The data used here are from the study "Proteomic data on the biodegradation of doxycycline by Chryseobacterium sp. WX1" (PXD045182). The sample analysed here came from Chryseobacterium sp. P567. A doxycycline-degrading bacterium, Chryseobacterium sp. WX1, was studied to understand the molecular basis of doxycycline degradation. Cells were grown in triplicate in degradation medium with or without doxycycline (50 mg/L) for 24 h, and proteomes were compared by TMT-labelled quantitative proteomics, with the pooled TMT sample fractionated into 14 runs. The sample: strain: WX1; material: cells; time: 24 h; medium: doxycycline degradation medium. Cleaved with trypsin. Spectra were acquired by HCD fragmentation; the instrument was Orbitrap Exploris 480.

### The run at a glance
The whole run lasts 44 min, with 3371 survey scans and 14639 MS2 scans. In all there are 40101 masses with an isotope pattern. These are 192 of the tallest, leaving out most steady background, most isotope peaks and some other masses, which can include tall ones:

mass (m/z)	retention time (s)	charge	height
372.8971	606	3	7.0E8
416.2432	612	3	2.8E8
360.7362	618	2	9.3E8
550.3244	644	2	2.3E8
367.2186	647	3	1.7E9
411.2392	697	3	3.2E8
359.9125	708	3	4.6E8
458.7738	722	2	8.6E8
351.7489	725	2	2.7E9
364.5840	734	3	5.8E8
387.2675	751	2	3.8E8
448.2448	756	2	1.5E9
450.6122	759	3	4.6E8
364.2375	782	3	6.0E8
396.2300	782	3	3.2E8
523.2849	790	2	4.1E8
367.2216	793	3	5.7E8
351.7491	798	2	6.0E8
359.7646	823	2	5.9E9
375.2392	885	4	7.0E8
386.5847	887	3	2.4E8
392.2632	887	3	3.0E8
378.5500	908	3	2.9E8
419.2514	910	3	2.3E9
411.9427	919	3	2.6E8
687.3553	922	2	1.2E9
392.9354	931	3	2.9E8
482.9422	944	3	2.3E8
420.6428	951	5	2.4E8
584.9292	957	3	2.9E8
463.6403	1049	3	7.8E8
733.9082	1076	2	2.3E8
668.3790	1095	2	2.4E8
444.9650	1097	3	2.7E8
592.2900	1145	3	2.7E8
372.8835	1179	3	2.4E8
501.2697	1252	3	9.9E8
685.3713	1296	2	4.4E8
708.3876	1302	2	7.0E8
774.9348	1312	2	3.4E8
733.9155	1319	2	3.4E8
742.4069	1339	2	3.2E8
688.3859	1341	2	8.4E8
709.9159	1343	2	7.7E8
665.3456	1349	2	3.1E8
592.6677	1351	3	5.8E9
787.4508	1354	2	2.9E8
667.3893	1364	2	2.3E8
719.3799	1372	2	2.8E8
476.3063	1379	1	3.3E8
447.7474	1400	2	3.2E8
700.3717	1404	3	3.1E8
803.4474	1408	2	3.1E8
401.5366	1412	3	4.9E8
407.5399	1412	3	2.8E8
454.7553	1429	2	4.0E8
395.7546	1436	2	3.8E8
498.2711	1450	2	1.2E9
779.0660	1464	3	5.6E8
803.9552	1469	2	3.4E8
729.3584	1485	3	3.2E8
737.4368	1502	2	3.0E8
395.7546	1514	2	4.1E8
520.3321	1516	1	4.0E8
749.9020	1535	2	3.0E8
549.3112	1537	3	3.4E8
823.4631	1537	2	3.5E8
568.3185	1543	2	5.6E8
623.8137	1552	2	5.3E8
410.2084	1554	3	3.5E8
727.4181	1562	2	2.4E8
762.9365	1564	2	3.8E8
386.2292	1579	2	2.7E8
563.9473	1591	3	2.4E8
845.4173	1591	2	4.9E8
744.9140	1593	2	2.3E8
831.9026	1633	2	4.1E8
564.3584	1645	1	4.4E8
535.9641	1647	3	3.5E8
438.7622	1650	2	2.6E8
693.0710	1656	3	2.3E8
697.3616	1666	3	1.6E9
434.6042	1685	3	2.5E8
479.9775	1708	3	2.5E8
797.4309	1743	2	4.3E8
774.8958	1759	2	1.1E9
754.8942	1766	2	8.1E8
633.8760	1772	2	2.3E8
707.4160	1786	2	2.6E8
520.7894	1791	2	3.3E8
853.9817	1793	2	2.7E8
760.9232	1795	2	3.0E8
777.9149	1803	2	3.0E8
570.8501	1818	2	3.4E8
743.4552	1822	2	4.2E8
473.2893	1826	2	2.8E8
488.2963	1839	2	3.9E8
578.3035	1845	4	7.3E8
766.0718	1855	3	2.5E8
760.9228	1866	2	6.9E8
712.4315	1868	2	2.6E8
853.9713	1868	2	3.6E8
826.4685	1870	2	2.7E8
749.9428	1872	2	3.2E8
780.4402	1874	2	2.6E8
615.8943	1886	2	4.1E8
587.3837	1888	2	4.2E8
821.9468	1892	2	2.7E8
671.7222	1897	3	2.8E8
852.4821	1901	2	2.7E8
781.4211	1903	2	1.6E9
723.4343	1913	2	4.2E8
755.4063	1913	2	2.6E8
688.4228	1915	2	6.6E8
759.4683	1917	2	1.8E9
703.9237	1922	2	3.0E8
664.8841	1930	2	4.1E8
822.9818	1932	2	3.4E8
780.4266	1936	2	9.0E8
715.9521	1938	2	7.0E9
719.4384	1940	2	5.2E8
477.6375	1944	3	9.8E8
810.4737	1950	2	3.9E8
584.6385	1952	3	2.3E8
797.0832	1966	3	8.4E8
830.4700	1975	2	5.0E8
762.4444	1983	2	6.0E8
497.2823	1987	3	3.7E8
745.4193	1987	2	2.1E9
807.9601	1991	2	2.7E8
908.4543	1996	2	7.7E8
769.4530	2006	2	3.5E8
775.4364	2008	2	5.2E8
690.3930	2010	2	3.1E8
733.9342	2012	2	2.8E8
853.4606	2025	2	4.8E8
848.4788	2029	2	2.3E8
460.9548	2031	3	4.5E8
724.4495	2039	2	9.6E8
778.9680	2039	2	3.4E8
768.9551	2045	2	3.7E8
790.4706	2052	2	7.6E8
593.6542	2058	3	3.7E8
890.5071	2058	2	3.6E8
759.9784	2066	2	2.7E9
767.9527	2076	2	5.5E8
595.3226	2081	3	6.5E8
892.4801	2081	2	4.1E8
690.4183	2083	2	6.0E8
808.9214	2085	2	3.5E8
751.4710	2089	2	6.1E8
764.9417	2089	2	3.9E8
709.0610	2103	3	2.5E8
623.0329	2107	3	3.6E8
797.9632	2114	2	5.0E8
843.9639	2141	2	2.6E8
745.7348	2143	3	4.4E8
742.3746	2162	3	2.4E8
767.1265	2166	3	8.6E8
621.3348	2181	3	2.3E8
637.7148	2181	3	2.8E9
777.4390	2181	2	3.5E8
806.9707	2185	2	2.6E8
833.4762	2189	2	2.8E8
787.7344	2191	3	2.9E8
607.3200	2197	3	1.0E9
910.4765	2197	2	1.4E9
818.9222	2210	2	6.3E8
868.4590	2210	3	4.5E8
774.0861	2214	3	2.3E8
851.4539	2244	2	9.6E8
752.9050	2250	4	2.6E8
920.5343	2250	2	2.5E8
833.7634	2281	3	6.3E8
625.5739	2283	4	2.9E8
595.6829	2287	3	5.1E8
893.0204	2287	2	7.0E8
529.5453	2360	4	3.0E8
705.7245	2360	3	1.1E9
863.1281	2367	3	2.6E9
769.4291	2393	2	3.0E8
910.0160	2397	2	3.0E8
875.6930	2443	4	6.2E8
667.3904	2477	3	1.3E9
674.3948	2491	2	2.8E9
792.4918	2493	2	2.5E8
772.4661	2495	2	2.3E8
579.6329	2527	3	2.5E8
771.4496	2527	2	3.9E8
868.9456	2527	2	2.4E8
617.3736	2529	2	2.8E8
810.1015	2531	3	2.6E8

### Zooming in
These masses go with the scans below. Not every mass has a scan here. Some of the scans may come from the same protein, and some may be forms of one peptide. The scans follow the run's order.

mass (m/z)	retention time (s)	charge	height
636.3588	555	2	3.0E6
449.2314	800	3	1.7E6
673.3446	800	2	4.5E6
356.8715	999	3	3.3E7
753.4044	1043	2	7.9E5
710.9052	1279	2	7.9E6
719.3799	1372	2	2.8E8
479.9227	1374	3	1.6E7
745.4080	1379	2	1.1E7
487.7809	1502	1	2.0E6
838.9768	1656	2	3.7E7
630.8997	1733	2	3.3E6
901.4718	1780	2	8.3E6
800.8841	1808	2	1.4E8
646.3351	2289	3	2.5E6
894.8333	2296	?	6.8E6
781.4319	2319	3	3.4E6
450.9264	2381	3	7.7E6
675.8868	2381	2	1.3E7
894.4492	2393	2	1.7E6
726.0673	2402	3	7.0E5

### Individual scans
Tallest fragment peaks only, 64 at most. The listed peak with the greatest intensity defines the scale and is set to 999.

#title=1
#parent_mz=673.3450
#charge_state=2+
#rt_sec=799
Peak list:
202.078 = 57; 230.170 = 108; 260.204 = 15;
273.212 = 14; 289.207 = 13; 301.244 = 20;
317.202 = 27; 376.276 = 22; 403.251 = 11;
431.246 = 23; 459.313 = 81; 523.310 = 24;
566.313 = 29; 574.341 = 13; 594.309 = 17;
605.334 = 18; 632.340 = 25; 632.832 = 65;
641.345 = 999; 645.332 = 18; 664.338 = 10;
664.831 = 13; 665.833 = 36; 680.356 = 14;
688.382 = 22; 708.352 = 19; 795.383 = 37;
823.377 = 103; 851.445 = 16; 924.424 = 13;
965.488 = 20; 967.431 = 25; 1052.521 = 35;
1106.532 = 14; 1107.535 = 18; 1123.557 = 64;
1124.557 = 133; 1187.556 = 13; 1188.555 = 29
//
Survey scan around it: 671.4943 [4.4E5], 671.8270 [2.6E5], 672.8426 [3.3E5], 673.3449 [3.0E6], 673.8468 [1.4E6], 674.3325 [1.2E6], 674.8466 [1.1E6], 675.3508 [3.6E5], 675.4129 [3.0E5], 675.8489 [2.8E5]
Top candidate: [TMT6plex]-SNYNDM[Oxidation]K[TMT6plex], 0.90
From: Outer membrane protein transport protein (OMPP1/FadL/TodX) (EU348_03500, A0A411DIS5, Chryseobacterium indologenes)
Fragment matches:
| m/z | ion |
|---|---|
| 641.345 | prec-CH4SO(2+) |
| 230.170 | intact tag |
| 823.377 | b5 |
| 459.313 | y2-CH4SO |
| 795.383 | a5 |
| 566.313 | a3 |
| 317.202 | b1 |
| 523.310 | y2 |
| 431.246 | b2 |
| 376.276 | y1 |
| 688.382 | y4-CH4SO |
| 965.488 | y6-CH4SO |
| 708.352 | b4 |
| 594.309 | b3 |
| 851.445 | y5-CH4SO |
| 680.356 | a4 |
| 664.831 | prec-NH3(2+) |
| 574.341 | y3-CH4SO |
| 289.207 | a1 |
| 403.251 | a2 |
| 664.338 | prec-H2O(2+) |

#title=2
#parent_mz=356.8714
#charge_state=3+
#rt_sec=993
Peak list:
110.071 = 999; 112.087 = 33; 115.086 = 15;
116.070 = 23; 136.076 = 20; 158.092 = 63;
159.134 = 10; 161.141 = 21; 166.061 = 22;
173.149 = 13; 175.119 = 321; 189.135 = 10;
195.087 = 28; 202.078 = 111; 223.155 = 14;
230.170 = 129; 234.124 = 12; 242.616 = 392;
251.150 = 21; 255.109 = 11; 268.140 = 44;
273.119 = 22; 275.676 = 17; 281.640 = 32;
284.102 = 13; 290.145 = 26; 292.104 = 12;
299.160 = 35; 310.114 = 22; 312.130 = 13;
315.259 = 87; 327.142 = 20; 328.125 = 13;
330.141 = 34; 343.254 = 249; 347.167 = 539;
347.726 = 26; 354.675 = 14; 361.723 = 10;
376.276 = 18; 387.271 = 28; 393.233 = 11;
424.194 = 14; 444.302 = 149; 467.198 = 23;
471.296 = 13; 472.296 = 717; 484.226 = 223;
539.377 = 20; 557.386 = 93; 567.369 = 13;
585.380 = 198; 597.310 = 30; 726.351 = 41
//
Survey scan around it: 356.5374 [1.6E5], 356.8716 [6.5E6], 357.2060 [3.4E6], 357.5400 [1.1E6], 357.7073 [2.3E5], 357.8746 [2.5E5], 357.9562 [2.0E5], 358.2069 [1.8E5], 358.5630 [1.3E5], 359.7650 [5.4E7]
Top candidate: [TMT6plex]-LEIHGDR, 0.50; or [TMT6plex]-LELHGDR, 0.50
I/L variants: identical fragment masses.
From: Acetyl-coenzyme A carboxylase carboxyl transferase subunit alpha (accA, A0A411DHZ3, Chryseobacterium indologenes)
Fragment matches (top candidate):
| m/z | ion |
|---|---|
| 110.071 | H immonium |
| 472.296 | b2 |
| 347.167 | y3 |
| 242.616 | y4(2+) |
| 175.119 | y1 |
| 343.254 | b1 |
| 484.226 | y4 |
| 585.380 | b3 |
| 444.302 | a2 |
| 230.170 | intact tag |
| 557.386 | a3 |
| 315.259 | a1 |
| 158.092 | y1-NH3 |
| 726.351 | y6 |
| 299.160 | y5(2+) |
| 330.141 | y3-NH3 |
| 112.087 | R-NH3 immonium |
| 597.310 | y5 |
| 195.087 | int HG |
| 290.145 | y2 |
| 467.198 | y4-NH3 |
| 310.114 | int HGD |
| 273.119 | y2-NH3 |
| 251.150 | int IH |
| 354.675 | y6-H2O(2+) |
| 223.155 | int IH-CO |
| 567.369 | b3-H2O |
| 361.723 | b4(2+) |

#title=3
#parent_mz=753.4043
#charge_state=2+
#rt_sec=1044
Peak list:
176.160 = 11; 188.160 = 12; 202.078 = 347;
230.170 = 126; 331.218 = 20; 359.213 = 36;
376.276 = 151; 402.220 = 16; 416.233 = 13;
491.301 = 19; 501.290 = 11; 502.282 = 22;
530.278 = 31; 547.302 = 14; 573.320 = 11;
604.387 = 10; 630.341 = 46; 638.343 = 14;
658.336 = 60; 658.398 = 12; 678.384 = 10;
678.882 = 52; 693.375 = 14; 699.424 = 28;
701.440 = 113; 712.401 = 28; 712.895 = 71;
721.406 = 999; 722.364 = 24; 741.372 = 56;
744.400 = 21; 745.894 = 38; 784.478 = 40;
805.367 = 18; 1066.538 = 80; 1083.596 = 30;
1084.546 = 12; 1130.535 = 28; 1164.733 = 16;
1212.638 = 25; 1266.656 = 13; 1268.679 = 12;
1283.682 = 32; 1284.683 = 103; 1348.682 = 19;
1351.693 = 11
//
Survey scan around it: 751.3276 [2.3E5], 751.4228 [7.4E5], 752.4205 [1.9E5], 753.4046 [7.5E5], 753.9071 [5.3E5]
Top candidate: [TMT6plex]-EGNQM[Oxidation]PIDK[TMT6plex], 0.99
From: Class A beta-lactamase-related serine hydrolase (EU348_13100, A0A411DP40, Chryseobacterium indologenes)
Fragment matches:
| m/z | ion |
|---|---|
| 721.406 | prec-CH4SO(2+) |
| 376.276 | y1 |
| 230.170 | intact tag |
| 701.440 | y4 |
| 1066.538 | b8-CH4SO |
| 658.336 | b4 |
| 741.372 | b5-CH4SO |
| 630.341 | a4 |
| 784.478 | y5-CH4SO |
| 359.213 | b1 |
| 530.278 | b3 |
| 1083.596 | y8-CH4SO |
| 1130.535 | b8 |
| 502.282 | a3 |
| 744.400 | prec-H2O(2+) |
| 331.218 | a1 |
| 491.301 | y2 |
| 805.367 | b5 |
| 416.233 | b2 |
| 604.387 | y3 |

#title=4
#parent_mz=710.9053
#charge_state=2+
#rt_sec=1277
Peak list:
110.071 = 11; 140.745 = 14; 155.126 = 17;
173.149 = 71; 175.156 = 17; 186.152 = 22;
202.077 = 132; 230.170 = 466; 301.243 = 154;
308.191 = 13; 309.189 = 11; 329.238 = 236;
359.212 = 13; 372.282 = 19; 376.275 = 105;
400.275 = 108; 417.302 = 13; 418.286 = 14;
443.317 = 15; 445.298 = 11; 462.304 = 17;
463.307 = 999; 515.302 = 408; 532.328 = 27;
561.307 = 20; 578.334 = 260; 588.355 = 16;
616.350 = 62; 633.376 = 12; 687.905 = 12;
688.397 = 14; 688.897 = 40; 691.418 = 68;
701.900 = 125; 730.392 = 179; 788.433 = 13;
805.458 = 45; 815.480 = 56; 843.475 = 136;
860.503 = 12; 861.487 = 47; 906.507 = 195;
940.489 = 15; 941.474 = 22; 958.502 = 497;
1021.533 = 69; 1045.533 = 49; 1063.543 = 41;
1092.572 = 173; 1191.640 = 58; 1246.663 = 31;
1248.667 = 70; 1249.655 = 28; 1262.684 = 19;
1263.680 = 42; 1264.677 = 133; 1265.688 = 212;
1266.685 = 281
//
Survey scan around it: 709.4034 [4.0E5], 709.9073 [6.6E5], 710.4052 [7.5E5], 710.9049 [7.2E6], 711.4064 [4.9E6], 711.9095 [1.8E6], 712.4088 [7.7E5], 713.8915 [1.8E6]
Top candidate: [TMT6plex]-VADTNLN[Deamidated]SK[TMT6plex], 0.99
From: Ferritin-like domain-containing protein (EU348_22210, A0A411DTP0, Chryseobacterium indologenes)
Fragment matches:
| m/z | ion |
|---|---|
| 463.307 | y2 |
| 958.502 | b7 |
| 230.170 | intact tag |
| 515.302 | b3 |
| 578.334 | y3 |
| 329.238 | b1 |
| 906.507 | y6 |
| 730.392 | b5 |
| 1092.572 | y8 |
| 301.243 | a1 |
| 843.475 | b6 |
| 701.900 | prec-H2O(2+) |
| 400.275 | b2 |
| 376.275 | y1 |
| 1021.533 | y7 |
| 691.418 | y4 |
| 616.350 | b4 |
| 815.480 | a6 |
| 1045.533 | b8 |
| 805.458 | y5 |
| 941.474 | b7-NH3 |
| 561.307 | y3-NH3 |
| 372.282 | a2 |
| 588.355 | a4 |
| 940.489 | b7-H2O |
| 788.433 | y5-NH3 |
| 445.298 | y2-H2O |

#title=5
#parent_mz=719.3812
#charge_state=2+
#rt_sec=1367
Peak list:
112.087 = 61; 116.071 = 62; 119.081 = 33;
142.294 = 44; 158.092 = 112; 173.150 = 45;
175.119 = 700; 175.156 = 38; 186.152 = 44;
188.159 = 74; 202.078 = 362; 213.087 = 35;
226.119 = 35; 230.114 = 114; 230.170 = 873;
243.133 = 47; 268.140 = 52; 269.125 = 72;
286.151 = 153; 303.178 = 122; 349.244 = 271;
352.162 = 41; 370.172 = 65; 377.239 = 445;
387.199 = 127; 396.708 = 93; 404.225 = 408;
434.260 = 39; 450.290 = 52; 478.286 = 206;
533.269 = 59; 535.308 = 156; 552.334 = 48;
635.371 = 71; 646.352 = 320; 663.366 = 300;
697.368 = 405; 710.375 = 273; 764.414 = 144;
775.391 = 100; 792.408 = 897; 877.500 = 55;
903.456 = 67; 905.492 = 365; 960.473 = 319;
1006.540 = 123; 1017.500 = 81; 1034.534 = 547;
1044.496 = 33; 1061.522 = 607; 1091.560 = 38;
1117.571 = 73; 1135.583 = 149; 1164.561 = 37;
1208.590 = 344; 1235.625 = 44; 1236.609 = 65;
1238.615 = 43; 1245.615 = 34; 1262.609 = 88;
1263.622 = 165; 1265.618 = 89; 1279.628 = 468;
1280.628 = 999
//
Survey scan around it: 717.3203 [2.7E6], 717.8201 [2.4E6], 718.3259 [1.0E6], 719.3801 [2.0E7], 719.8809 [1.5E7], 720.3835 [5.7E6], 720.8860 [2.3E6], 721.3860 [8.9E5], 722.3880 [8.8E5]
Top candidate: [TMT6plex]-FTGQELETQR, 0.99
From: Acetyl-coenzyme A carboxylase carboxyl transferase subunit alpha (accA, A0A411DHZ3, Chryseobacterium indologenes)
Fragment matches:
| m/z | ion |
|---|---|
| 792.408 | b5 |
| 230.170 | intact tag |
| 175.119 | y1 |
| 1061.522 | y9 |
| 1034.534 | b7 |
| 377.239 | b1 |
| 404.225 | y3 |
| 905.492 | b6 |
| 646.352 | y5 |
| 960.473 | y8 |
| 663.366 | b4 |
| 710.375 | prec-H2O(2+) |
| 349.244 | a1 |
| 478.286 | b2 |
| 535.308 | b3 |
| 286.151 | y2-NH3 |
| 1135.583 | b8 |
| 764.414 | a5 |
| 387.199 | y3-NH3 |
| 1006.540 | a7 |
| 303.178 | y2 |
| 230.114 | int TQ |
| 158.092 | y1-NH3 |
| 775.391 | y6 |
| 1017.500 | b7-NH3 |
| 1117.571 | b8-H2O |
| 635.371 | a4 |
| 903.456 | y7 |
| 112.087 | R-NH3 immonium |
| 533.269 | y4 |
| 877.500 | a6 |
| 450.290 | a2 |
| 243.133 | int EL |
| 1044.496 | y9-NH3 |

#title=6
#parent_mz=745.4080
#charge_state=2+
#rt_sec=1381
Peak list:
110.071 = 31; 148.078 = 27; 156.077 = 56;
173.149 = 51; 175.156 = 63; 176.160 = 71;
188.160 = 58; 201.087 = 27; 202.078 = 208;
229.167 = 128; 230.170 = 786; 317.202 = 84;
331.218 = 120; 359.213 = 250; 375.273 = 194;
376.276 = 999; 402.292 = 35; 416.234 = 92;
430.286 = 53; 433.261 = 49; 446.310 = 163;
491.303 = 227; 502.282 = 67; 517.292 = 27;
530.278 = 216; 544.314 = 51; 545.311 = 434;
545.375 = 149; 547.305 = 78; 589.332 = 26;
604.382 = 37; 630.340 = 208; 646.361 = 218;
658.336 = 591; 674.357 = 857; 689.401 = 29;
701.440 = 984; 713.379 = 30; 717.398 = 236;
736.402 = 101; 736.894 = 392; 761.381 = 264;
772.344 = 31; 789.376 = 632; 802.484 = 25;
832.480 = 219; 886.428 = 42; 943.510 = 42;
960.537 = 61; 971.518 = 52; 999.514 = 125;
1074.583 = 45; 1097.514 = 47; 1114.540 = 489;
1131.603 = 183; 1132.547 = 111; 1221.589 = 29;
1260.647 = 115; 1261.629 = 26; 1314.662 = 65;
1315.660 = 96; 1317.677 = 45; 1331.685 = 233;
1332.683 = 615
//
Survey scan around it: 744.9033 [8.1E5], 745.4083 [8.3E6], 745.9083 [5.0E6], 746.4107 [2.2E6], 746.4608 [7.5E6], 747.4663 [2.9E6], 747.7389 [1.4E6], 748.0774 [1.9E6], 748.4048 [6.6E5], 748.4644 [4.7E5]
Against scan 3, this peptide measures about 15.99 Da lighter. Recurring here: scan 3's b1, b2, b3, b4, y1, y2, y3 and y4. Shifted by that mass: scan 3's b5 to 789.376, b8 to 1114.540.
Top candidate: [TMT6plex]-EGNQMPIDK[TMT6plex], 0.99
From: Class A beta-lactamase-related serine hydrolase (EU348_13100, A0A411DP40, Chryseobacterium indologenes)
Fragment matches:
| m/z | ion |
|---|---|
| 376.276 | y1 |
| 701.440 | y4 |
| 230.170 | intact tag |
| 789.376 | b5 |
| 658.336 | b4 |
| 1114.540 | b8 |
| 736.894 | prec-NH3(2+) |
| 761.381 | a5 |
| 359.213 | b1 |
| 491.303 | y2 |
| 832.480 | y5 |
| 530.278 | b3 |
| 630.340 | a4 |
| 1131.603 | y8 |
| 999.514 | b7 |
| 331.218 | a1 |
| 736.402 | prec-H2O(2+) |
| 416.234 | b2 |
| 502.282 | a3 |
| 960.537 | y6 |
| 971.518 | a7 |
| 1097.514 | b8-NH3 |
| 1074.583 | y7 |
| 943.510 | y6-NH3 |
| 886.428 | b6 |
| 604.382 | y3 |
| 772.344 | b5-NH3 |

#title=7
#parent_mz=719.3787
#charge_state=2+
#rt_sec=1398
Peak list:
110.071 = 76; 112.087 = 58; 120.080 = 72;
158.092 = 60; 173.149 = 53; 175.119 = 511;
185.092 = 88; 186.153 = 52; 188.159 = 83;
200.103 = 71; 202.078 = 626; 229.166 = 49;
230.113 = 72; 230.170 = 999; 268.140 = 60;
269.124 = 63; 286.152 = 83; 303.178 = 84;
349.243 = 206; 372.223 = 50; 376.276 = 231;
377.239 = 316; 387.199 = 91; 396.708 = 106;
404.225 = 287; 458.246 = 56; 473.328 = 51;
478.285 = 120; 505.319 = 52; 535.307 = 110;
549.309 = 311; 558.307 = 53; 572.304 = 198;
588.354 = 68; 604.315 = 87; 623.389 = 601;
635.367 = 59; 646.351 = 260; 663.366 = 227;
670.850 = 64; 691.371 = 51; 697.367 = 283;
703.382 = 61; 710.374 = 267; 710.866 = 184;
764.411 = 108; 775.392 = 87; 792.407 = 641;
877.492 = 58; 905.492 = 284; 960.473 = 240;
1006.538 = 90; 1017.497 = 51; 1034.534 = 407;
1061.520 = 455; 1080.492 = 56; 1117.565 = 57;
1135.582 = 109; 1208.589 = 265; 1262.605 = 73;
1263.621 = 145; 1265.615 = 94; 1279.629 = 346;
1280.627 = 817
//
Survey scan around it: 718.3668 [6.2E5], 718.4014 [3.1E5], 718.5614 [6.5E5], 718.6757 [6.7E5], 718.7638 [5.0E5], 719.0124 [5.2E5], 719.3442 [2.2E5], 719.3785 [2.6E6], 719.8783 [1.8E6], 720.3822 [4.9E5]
The same precursor as scan 5. Recurring here: that scan's b8, y1, y2, y3, y5, y6, y8 and y9.
Top candidate: [TMT6plex]-FTGQELETQR, 0.99
From: Acetyl-coenzyme A carboxylase carboxyl transferase subunit alpha (accA, A0A411DHZ3, Chryseobacterium indologenes)
Fragment matches:
| m/z | ion |
|---|---|
| 230.170 | intact tag |
| 792.407 | b5 |
| 175.119 | y1 |
| 1061.520 | y9 |
| 1034.534 | b7 |
| 377.239 | b1 |
| 404.225 | y3 |
| 905.492 | b6 |
| 710.374 | prec-H2O(2+) |
| 646.351 | y5 |
| 960.473 | y8 |
| 663.366 | b4 |
| 349.243 | a1 |
| 710.866 | prec-NH3(2+) |
| 478.285 | b2 |
| 535.307 | b3 |
| 1135.582 | b8 |
| 764.411 | a5 |
| 387.199 | y3-NH3 |
| 1006.538 | a7 |
| 775.392 | y6 |
| 303.178 | y2 |
| 286.152 | y2-NH3 |
| 120.080 | F immonium |
| 230.113 | int TQ |
| 158.092 | y1-NH3 |
| 635.367 | a4 |
| 112.087 | R-NH3 immonium |
| 877.492 | a6 |
| 1117.565 | b8-H2O |

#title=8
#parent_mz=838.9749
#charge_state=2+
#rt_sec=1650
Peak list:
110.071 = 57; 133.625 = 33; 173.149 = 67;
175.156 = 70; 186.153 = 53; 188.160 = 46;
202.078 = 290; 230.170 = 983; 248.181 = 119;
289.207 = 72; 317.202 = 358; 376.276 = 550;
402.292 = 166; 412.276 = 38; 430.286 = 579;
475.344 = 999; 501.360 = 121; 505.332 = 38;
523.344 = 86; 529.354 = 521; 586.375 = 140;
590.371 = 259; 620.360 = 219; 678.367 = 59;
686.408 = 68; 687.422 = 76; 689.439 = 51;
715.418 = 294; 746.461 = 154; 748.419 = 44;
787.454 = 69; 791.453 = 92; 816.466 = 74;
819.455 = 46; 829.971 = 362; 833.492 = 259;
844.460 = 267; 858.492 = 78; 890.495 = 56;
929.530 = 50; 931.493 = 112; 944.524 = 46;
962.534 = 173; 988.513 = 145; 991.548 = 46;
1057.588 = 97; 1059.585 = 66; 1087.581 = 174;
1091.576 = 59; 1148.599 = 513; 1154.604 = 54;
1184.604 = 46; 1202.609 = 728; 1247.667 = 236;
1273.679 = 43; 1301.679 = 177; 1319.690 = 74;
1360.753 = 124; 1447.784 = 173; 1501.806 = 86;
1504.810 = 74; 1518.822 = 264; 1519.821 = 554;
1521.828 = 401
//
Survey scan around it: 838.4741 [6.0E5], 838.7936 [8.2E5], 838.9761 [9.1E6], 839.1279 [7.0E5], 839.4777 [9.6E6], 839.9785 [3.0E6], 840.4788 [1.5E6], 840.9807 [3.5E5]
Top candidate: [TMT6plex]-SLVGEESGVDVK[TMT6plex], 0.99
From: Acetyl-coenzyme A carboxylase carboxyl transferase subunit alpha (accA, A0A411DHZ3, Chryseobacterium indologenes)
Fragment matches:
| m/z | ion |
|---|---|
| 475.344 | y2 |
| 230.170 | intact tag |
| 1202.609 | b10 |
| 430.286 | b2 |
| 376.276 | y1 |
| 529.354 | b3 |
| 1148.599 | y9 |
| 829.971 | prec-H2O(2+) |
| 317.202 | b1 |
| 715.418 | b5 |
| 844.460 | b6 |
| 590.371 | y3 |
| 833.492 | y6 |
| 1247.667 | y10 |
| 1301.679 | b11 |
| 1087.581 | b9 |
| 962.534 | y7 |
| 402.292 | a2 |
| 746.461 | y5 |
| 988.513 | b8 |
| 586.375 | b4 |
| 1360.753 | y11 |
| 501.360 | a3 |
| 931.493 | b7 |
| 687.422 | a5 |
| 816.466 | y6-NH3 |
| 289.207 | a1 |
| 1059.585 | a9 |
| 1091.576 | y8 |
| 689.439 | y4 |
| 1184.604 | b10-H2O |
| 944.524 | y7-H2O |
| 1273.679 | a11 |
| 412.276 | b2-H2O |

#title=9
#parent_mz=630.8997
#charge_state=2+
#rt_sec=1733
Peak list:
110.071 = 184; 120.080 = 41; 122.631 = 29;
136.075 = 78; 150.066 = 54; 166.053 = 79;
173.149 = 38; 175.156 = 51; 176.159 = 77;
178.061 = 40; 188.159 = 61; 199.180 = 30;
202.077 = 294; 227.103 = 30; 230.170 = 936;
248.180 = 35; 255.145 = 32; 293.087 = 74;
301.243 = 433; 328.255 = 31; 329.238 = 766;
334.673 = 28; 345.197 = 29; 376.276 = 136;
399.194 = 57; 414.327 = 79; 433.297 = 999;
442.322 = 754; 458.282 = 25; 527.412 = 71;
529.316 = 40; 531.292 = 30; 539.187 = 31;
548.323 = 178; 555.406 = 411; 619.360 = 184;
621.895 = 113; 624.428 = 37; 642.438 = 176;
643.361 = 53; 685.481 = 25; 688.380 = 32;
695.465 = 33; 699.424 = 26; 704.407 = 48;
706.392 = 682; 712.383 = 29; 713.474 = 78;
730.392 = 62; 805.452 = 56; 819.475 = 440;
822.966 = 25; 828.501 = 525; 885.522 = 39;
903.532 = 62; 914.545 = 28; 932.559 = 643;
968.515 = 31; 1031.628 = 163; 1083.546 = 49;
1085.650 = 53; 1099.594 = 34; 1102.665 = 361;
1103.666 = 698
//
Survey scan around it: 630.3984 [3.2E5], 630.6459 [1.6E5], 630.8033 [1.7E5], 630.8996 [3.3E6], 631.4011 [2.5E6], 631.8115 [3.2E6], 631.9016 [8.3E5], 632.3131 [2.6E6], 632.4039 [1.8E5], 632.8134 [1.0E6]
Top candidate: [TMT6plex]-VLISADGK[TMT6plex], 0.98
From: histidine kinase (EU348_21115, A0A411DT90, Chryseobacterium indologenes)
Fragment matches:
| m/z | ion |
|---|---|
| 433.297 | y2 |
| 230.170 | intact tag |
| 329.238 | b1 |
| 442.322 | b2 |
| 706.392 | y5 |
| 932.559 | y7 |
| 828.501 | b6 |
| 819.475 | y6 |
| 301.243 | a1 |
| 555.406 | b3 |
| 619.360 | y4 |
| 548.323 | y3 |
| 642.438 | b4 |
| 376.276 | y1 |
| 621.895 | prec-H2O(2+) |
| 414.327 | a2 |
| 713.474 | b5 |
| 527.412 | a3 |
| 885.522 | b7 |
| 624.428 | b4-H2O |
| 695.465 | b5-H2O |
| 688.380 | y5-H2O |
| 531.292 | y3-NH3 |
| 914.545 | y7-H2O |
| 685.481 | a5 |

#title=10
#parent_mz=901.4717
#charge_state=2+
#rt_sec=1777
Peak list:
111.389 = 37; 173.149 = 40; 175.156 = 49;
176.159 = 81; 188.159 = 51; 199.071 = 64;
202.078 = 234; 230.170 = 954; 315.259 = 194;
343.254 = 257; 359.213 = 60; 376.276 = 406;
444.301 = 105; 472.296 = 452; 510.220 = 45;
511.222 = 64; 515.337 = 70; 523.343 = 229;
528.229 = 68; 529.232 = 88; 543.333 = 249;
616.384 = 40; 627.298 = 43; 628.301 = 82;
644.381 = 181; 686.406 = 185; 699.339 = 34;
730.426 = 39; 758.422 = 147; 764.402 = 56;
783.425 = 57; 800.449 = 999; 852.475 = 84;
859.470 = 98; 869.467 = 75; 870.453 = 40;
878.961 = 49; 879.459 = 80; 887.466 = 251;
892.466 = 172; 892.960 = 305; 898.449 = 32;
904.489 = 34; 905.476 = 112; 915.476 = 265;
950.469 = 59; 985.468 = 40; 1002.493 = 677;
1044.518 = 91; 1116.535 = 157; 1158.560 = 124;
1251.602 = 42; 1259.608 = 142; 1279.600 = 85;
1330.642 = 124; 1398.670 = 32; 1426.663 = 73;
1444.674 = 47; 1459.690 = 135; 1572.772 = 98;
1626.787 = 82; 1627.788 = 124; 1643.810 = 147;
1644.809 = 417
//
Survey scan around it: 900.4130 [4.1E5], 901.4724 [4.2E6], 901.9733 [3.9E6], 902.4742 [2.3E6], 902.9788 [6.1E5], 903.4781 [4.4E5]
Top candidate: [TMT6plex]-LEATNEN[Deamidated]NYFK[TMT6plex], 0.99
From: Outer membrane protein transport protein (OMPP1/FadL/TodX) (EU348_03500, A0A411DIS5, Chryseobacterium indologenes)
Fragment matches:
| m/z | ion |
|---|---|
| 800.449 | y4 |
| 230.170 | intact tag |
| 1002.493 | b7 |
| 472.296 | b2 |
| 376.276 | y1 |
| 892.960 | prec-NH3(2+) |
| 915.476 | y5 |
| 343.254 | b1 |
| 887.466 | b6 |
| 543.333 | b3 |
| 523.343 | y2 |
| 315.259 | a1 |
| 686.406 | y3 |
| 644.381 | b4 |
| 892.466 | prec-H2O(2+) |
| 1116.535 | b8 |
| 758.422 | b5 |
| 1259.608 | y8 |
| 1459.690 | y10 |
| 1330.642 | y9 |
| 1158.560 | y7 |
| 444.301 | a2 |
| 859.470 | a6 |
| 1044.518 | y6 |
| 1279.600 | b9 |
| 1426.663 | b10 |
| 515.337 | a3 |
| 783.425 | y4-NH3 |
| 1251.602 | a9 |
| 616.384 | a4 |
| 985.468 | b7-NH3 |
| 730.426 | a5 |
| 1398.670 | a10 |
| 898.449 | y5-NH3 |

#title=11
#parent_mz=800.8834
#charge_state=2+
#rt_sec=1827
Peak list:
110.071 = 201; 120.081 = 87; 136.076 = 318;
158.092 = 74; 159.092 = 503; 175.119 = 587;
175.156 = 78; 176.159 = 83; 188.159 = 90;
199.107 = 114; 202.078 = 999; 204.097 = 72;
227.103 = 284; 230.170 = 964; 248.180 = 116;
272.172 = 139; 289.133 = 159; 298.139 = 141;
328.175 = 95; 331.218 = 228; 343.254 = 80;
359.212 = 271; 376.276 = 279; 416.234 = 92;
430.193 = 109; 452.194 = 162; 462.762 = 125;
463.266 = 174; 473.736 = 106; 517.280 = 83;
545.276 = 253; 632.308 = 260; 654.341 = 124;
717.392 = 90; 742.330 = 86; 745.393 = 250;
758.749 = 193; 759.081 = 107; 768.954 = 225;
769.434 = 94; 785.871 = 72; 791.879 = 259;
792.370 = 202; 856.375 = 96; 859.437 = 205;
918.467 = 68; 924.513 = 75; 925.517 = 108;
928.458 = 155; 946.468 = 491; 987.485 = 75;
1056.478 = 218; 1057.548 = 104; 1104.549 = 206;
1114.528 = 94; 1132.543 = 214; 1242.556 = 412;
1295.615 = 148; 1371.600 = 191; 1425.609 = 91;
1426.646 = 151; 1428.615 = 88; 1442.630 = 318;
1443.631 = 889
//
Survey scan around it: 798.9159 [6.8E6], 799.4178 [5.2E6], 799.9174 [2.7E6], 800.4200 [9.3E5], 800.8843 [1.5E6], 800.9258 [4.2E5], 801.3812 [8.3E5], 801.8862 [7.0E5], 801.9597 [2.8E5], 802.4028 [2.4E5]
Top candidate: [TMT6plex]-EGETVNSWFM[Oxidation]R, 0.99
From: SusC/RagA family TonB-linked outer membrane protein (AOB46_22665, A0A0N1KQY3, Chryseobacterium indologenes)
Fragment matches:
| m/z | ion |
|---|---|
| 230.170 | intact tag |
| 175.119 | y1 |
| 159.092 | W immonium |
| 946.468 | b7 |
| 1242.556 | y10 |
| 359.212 | b1 |
| 791.879 | prec-H2O(2+) |
| 545.276 | b3 |
| 745.393 | b5 |
| 331.218 | a1 |
| 1132.543 | b8 |
| 1104.549 | a8 |
| 859.437 | b6 |
| 792.370 | prec-NH3(2+) |
| 452.194 | y3-NH3 |
| 928.458 | b7-H2O |
| 1426.646 | b10 |
| 856.375 | y6 |
| 1114.528 | b8-H2O |
| 416.234 | b2 |
| 120.081 | F immonium |
| 742.330 | y5 |
| 517.280 | a3 |
| 158.092 | y1-NH3 |
| 918.467 | a7 |

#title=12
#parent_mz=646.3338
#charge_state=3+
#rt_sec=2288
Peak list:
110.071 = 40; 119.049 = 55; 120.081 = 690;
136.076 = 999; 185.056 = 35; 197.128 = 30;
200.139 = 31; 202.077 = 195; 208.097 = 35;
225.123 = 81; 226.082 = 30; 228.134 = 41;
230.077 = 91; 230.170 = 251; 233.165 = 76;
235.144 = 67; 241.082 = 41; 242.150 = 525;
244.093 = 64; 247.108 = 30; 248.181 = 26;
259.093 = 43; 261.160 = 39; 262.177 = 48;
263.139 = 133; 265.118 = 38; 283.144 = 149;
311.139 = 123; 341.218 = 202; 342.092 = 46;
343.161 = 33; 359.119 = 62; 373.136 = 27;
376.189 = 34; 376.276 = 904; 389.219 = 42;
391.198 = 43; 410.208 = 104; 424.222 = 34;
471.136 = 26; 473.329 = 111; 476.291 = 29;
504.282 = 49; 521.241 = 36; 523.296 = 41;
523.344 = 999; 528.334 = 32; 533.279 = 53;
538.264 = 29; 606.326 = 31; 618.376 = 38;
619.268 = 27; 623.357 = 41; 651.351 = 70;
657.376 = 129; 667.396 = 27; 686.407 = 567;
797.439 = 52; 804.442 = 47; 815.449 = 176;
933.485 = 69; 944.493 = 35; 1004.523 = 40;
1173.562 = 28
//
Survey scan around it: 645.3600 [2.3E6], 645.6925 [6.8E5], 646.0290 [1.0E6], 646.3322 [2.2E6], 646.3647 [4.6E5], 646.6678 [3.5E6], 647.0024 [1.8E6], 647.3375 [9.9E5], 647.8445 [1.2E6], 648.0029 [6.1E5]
Top candidate: LQVYFIDNEEYFK[TMT6plex], 0.99
From: starch synthase (EU348_14985, A0A411DPX3, Chryseobacterium indologenes)
Fragment matches:
| m/z | ion |
|---|---|
| 136.076 | Y immonium |
| 523.344 | y2 |
| 376.276 | y1 |
| 120.081 | F immonium |
| 686.407 | y3 |
| 242.150 | b2 |
| 230.170 | intact tag |
| 341.218 | b3 |
| 815.449 | y4 |
| 283.144 | int YF-CO |
| 263.139 | int VY |
| 311.139 | int YF |
| 410.208 | int VYF |
| 230.077 | int DN |
| 225.123 | b2-NH3 |
| 233.165 | int FI-CO |
| 651.351 | b5 |
| 235.144 | int VY-CO |
| 244.093 | int NE |
| 359.119 | int DNE |
| 797.439 | y4-H2O |
| 504.282 | b4 |
| 262.177 | y2(2+) |
| 259.093 | int EE |
| 391.198 | int QVY |
| 228.134 | int QV |
| 623.357 | a5 |
| 241.082 | int EE-H2O |
| 261.160 | int FI |
| 944.493 | y5 |
| 424.222 | int YFI |
| 376.189 | int FID |
| 343.161 | int IDN |
| 200.139 | int QV-CO |
| 226.082 | int NE-H2O |
| 538.264 | int QVYF |
| 476.291 | a4 |
| 1173.562 | y7 |
| 373.136 | int NEE |

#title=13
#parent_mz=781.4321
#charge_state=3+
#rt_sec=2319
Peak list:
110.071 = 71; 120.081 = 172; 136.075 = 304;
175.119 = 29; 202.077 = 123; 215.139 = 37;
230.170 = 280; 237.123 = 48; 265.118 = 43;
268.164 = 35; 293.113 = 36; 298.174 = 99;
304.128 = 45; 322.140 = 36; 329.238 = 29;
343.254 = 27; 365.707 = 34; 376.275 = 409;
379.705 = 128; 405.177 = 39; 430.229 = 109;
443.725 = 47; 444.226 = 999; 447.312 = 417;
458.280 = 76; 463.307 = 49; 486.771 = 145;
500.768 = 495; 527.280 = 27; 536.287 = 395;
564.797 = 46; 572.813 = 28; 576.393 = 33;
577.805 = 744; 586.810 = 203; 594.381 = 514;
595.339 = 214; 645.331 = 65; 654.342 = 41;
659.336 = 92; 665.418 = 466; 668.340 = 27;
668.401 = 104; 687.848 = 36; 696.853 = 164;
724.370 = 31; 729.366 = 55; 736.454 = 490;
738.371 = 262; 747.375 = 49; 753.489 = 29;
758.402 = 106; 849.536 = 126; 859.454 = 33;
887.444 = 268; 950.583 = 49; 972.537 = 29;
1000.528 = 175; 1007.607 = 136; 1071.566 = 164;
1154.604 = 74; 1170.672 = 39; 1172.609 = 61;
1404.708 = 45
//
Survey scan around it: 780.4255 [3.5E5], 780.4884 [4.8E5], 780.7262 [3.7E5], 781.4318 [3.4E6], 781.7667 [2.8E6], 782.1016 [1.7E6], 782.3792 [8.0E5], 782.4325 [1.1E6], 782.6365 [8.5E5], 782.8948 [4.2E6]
Top candidate: [TMT6plex]-VEHYEIATYGTLAAFAK[TMT6plex], 0.99
From: Ferritin-like domain-containing protein (EU348_22210, A0A411DTP0, Chryseobacterium indologenes)
Fragment matches:
| m/z | ion |
|---|---|
| 444.226 | b5(2+) |
| 577.805 | b8-H2O(2+) |
| 594.381 | y3 |
| 500.768 | b6(2+) |
| 736.454 | y5 |
| 665.418 | y4 |
| 447.312 | y2 |
| 376.275 | y1 |
| 536.287 | b7(2+) |
| 136.075 | Y immonium |
| 230.170 | intact tag |
| 887.444 | b5 |
| 738.371 | b11-H2O(2+) |
| 595.339 | b3 |
| 586.810 | b8(2+) |
| 1000.528 | b6 |
| 120.081 | F immonium |
| 696.853 | b10(2+) |
| 1071.566 | b7 |
| 1007.607 | y8 |
| 379.705 | b4(2+) |
| 849.536 | y6 |
| 758.402 | b4 |
| 298.174 | b3(2+) |
| 659.336 | b9-H2O(2+) |
| 458.280 | b2 |
| 1154.604 | b8-H2O |
| 110.071 | H immonium |
| 1172.609 | b8 |
| 950.583 | y7 |
| 747.375 | b11(2+) |
| 237.123 | int TY-CO |
| 304.128 | int TYG-H2O |
| 265.118 | int TY |
| 1170.672 | y9 |
| 215.139 | int TL |
| 687.848 | b10-H2O(2+) |
| 293.113 | int YE |
| 322.140 | int TYG |
| 859.454 | a5 |
| 972.537 | a6 |
| 329.238 | b1 |
| 527.280 | b7-H2O(2+) |
| 668.340 | b9(2+) |

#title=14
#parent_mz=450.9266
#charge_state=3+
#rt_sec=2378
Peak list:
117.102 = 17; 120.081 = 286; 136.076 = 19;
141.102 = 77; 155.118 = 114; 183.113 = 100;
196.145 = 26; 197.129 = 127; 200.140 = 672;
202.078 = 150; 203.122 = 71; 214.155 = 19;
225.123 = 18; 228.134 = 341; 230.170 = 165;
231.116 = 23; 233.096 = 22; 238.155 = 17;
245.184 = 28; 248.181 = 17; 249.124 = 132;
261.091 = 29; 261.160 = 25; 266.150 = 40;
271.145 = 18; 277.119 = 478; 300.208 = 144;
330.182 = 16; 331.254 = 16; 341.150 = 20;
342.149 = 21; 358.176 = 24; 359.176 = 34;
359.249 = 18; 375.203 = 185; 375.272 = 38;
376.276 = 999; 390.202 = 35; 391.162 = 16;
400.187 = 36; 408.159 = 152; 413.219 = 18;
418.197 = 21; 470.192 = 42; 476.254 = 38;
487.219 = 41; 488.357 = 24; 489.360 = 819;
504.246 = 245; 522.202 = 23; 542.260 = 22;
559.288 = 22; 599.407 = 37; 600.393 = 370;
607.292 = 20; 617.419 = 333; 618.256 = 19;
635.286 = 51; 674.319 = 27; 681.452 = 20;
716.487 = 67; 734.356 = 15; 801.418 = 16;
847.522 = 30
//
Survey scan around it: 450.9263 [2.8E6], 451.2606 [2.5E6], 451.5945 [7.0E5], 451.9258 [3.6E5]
Top candidate: NIFEMVQLK[TMT6plex], 0.99
From: Acetyl-coenzyme A carboxylase carboxyl transferase subunit alpha (accA, A0A411DHZ3, Chryseobacterium indologenes)
Fragment matches:
| m/z | ion |
|---|---|
| 376.276 | y1 |
| 489.360 | y2 |
| 200.140 | a2 |
| 277.119 | int FE |
| 600.393 | y3-NH3 |
| 228.134 | b2 |
| 617.419 | y3 |
| 120.081 | F immonium |
| 504.246 | b4 |
| 375.203 | b3 |
| 230.170 | intact tag |
| 408.159 | int FEM |
| 249.124 | int FE-CO |
| 203.122 | int MV-CO |
| 716.487 | y4 |
| 635.286 | b5 |
| 487.219 | b4-NH3 |
| 476.254 | a4 |
| 599.407 | y3-H2O |
| 390.202 | int IFE |
| 359.176 | int MVQ |
| 847.522 | y5 |
| 261.091 | int EM |
| 245.184 | y2(2+) |
| 261.160 | int IF |
| 358.176 | b3-NH3 |
| 231.116 | int MV |
| 233.096 | int EM-CO |
| 607.292 | a5 |
| 618.256 | b5-NH3 |
| 359.249 | y1-NH3 |
| 734.356 | b6 |

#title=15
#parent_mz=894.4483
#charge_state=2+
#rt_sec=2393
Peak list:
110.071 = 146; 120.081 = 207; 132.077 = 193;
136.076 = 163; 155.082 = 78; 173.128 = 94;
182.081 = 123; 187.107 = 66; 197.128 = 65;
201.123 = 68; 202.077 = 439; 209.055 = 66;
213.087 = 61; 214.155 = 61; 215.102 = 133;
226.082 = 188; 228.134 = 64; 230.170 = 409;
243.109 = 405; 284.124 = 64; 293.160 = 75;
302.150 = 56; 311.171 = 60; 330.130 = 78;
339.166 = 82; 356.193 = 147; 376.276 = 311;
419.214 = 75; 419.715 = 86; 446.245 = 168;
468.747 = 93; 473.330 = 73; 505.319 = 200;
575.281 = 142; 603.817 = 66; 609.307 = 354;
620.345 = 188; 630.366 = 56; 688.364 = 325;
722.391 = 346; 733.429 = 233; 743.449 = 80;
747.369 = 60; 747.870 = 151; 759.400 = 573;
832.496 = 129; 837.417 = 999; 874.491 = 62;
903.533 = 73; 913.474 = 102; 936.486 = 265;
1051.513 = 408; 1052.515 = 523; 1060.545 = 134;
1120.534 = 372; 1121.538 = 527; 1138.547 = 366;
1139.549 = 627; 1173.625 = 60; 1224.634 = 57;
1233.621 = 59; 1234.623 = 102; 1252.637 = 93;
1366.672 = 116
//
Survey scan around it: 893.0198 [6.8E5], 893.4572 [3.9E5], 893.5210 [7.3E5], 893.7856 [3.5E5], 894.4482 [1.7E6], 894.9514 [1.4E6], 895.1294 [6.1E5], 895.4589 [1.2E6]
Top candidate: [TMT6plex]-SEYLDVDSINQLY, 0.50; or [TMT6plex]-SEYLDVDSINQIY, 0.50
I/L variants: identical fragment masses.
From: a variant or close relative of starch synthase (EU348_14985, A0A411DPX3, Chryseobacterium indologenes)
Fragment matches (top candidate):
| m/z | ion |
|---|---|
| 837.417 | b5 |
| 1052.515 | b7 iso1 |
| 230.170 | intact tag |
| 1051.513 | b7 |
| 1120.534 | b8-H2O |
| 1138.547 | b8 |
| 609.307 | b3 |
| 722.391 | b4 |
| 936.486 | b6 |
| 446.245 | b2 |
| 136.076 | Y immonium |
| 356.193 | int INQ |
| 182.081 | y1 |
| 330.130 | int DVD |
| 1233.621 | b9-H2O |

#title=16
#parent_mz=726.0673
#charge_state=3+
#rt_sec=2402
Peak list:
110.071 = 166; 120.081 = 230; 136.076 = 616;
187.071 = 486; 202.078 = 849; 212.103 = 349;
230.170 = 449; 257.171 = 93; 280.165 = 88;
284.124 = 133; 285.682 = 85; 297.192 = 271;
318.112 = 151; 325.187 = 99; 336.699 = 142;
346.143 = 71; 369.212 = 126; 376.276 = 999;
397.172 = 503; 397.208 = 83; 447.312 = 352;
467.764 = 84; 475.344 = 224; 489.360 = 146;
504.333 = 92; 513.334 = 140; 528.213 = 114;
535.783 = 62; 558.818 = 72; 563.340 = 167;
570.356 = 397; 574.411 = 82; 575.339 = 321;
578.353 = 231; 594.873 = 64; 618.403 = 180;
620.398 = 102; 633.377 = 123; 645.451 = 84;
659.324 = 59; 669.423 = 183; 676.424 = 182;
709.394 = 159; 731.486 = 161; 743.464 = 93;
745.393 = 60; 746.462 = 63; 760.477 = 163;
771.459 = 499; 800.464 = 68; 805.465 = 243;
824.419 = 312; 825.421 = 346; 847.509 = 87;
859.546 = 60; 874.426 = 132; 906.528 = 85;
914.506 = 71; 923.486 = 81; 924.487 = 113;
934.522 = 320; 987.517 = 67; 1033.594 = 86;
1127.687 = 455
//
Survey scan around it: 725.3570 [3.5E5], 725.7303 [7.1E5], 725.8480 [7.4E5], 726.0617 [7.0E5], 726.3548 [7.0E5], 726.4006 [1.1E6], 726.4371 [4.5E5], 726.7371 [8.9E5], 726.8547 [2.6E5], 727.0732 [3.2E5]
Top candidate: [TMT6plex]-SFVIESM[Oxidation]NYVDAVVK[TMT6plex] with an M+1 precursor, 0.98
From: starch synthase (EU348_14985, A0A411DPX3, Chryseobacterium indologenes)
Fragment matches:
| m/z | ion |
|---|---|
| 376.276 | y1 |
| 136.076 | Y immonium |
| 230.170 | intact tag |
| 805.465 | b5 |
| 120.081 | F immonium |
| 475.344 | y2 |
| 676.424 | b4 |
| 563.340 | b3 |
| 760.477 | y5 |
| 645.451 | y4 |
| 574.411 | y3 |
| 859.546 | y6 |

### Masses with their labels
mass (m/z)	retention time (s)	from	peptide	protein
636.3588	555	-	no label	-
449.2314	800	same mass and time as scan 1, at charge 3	[TMT6plex]-SNYNDM[Oxidation]K[TMT6plex]	Outer membrane protein transport protein (OMPP1/FadL/TodX) (A0A411DIS5)
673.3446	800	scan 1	[TMT6plex]-SNYNDM[Oxidation]K[TMT6plex]	Outer membrane protein transport protein (OMPP1/FadL/TodX) (A0A411DIS5)
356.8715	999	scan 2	[TMT6plex]-LEIHGDR (I or L uncertain)	accA
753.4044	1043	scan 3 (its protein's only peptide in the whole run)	[TMT6plex]-EGNQM[Oxidation]PIDK[TMT6plex]	Class A beta-lactamase-related serine hydrolase (A0A411DP40) (rests on one peptide)
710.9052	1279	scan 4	[TMT6plex]-VADTNLN[Deamidated]SK[TMT6plex]	Ferritin-like domain-containing protein (A0A411DTP0)
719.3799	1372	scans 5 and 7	[TMT6plex]-FTGQELETQR	accA
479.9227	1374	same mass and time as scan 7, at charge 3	[TMT6plex]-FTGQELETQR	accA
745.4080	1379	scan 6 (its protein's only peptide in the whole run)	[TMT6plex]-EGNQMPIDK[TMT6plex]	Class A beta-lactamase-related serine hydrolase (A0A411DP40) (rests on one peptide)
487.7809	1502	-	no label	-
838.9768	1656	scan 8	[TMT6plex]-SLVGEESGVDVK[TMT6plex]	accA
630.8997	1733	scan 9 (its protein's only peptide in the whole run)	[TMT6plex]-VLISADGK[TMT6plex]	histidine kinase (A0A411DT90) (rests on one peptide)
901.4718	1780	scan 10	[TMT6plex]-LEATNEN[Deamidated]NYFK[TMT6plex]	Outer membrane protein transport protein (OMPP1/FadL/TodX) (A0A411DIS5)
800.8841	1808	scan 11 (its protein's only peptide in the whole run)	[TMT6plex]-EGETVNSWFM[Oxidation]R	SusC/RagA family TonB-linked outer membrane protein (A0A0N1KQY3) (rests on one peptide)
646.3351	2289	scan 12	LQVYFIDNEEYFK[TMT6plex]	starch synthase (A0A411DPX3)
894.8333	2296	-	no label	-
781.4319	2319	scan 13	[TMT6plex]-VEHYEIATYGTLAAFAK[TMT6plex]	Ferritin-like domain-containing protein (A0A411DTP0)
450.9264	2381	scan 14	NIFEMVQLK[TMT6plex]	accA
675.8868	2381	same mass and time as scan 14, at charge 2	NIFEMVQLK[TMT6plex]	accA
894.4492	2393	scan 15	[TMT6plex]-SEYLDVDSINQLY (I or L uncertain)	a variant or close relative of starch synthase (A0A411DPX3)
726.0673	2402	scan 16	[TMT6plex]-SFVIESM[Oxidation]NYVDAVVK[TMT6plex] with an M+1 precursor	starch synthase (A0A411DPX3)

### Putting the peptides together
- Scans 1 and 10: 2 peptides of Outer membrane protein transport protein (OMPP1/FadL/TodX) (EU348_03500, A0A411DIS5, Chryseobacterium indologenes). These scans cover residues 78-95 of its 437 residues.
- Scans 2, 5, 7, 8 and 14: 4 peptides of Acetyl-coenzyme A carboxylase carboxyl transferase subunit alpha (accA, A0A411DHZ3, Chryseobacterium indologenes). These scans cover residues 21-32, 84-90, 181-189 and 297-306 of its 318 residues.
- Scans 4 and 13: 2 peptides of Ferritin-like domain-containing protein (EU348_22210, A0A411DTP0, Chryseobacterium indologenes). These scans cover residues 136-152 and 180-188 of its 190 residues.
- Scans 12, 15 and 16: 3 peptides of starch synthase (EU348_14985, A0A411DPX3, Chryseobacterium indologenes) or of its close relatives.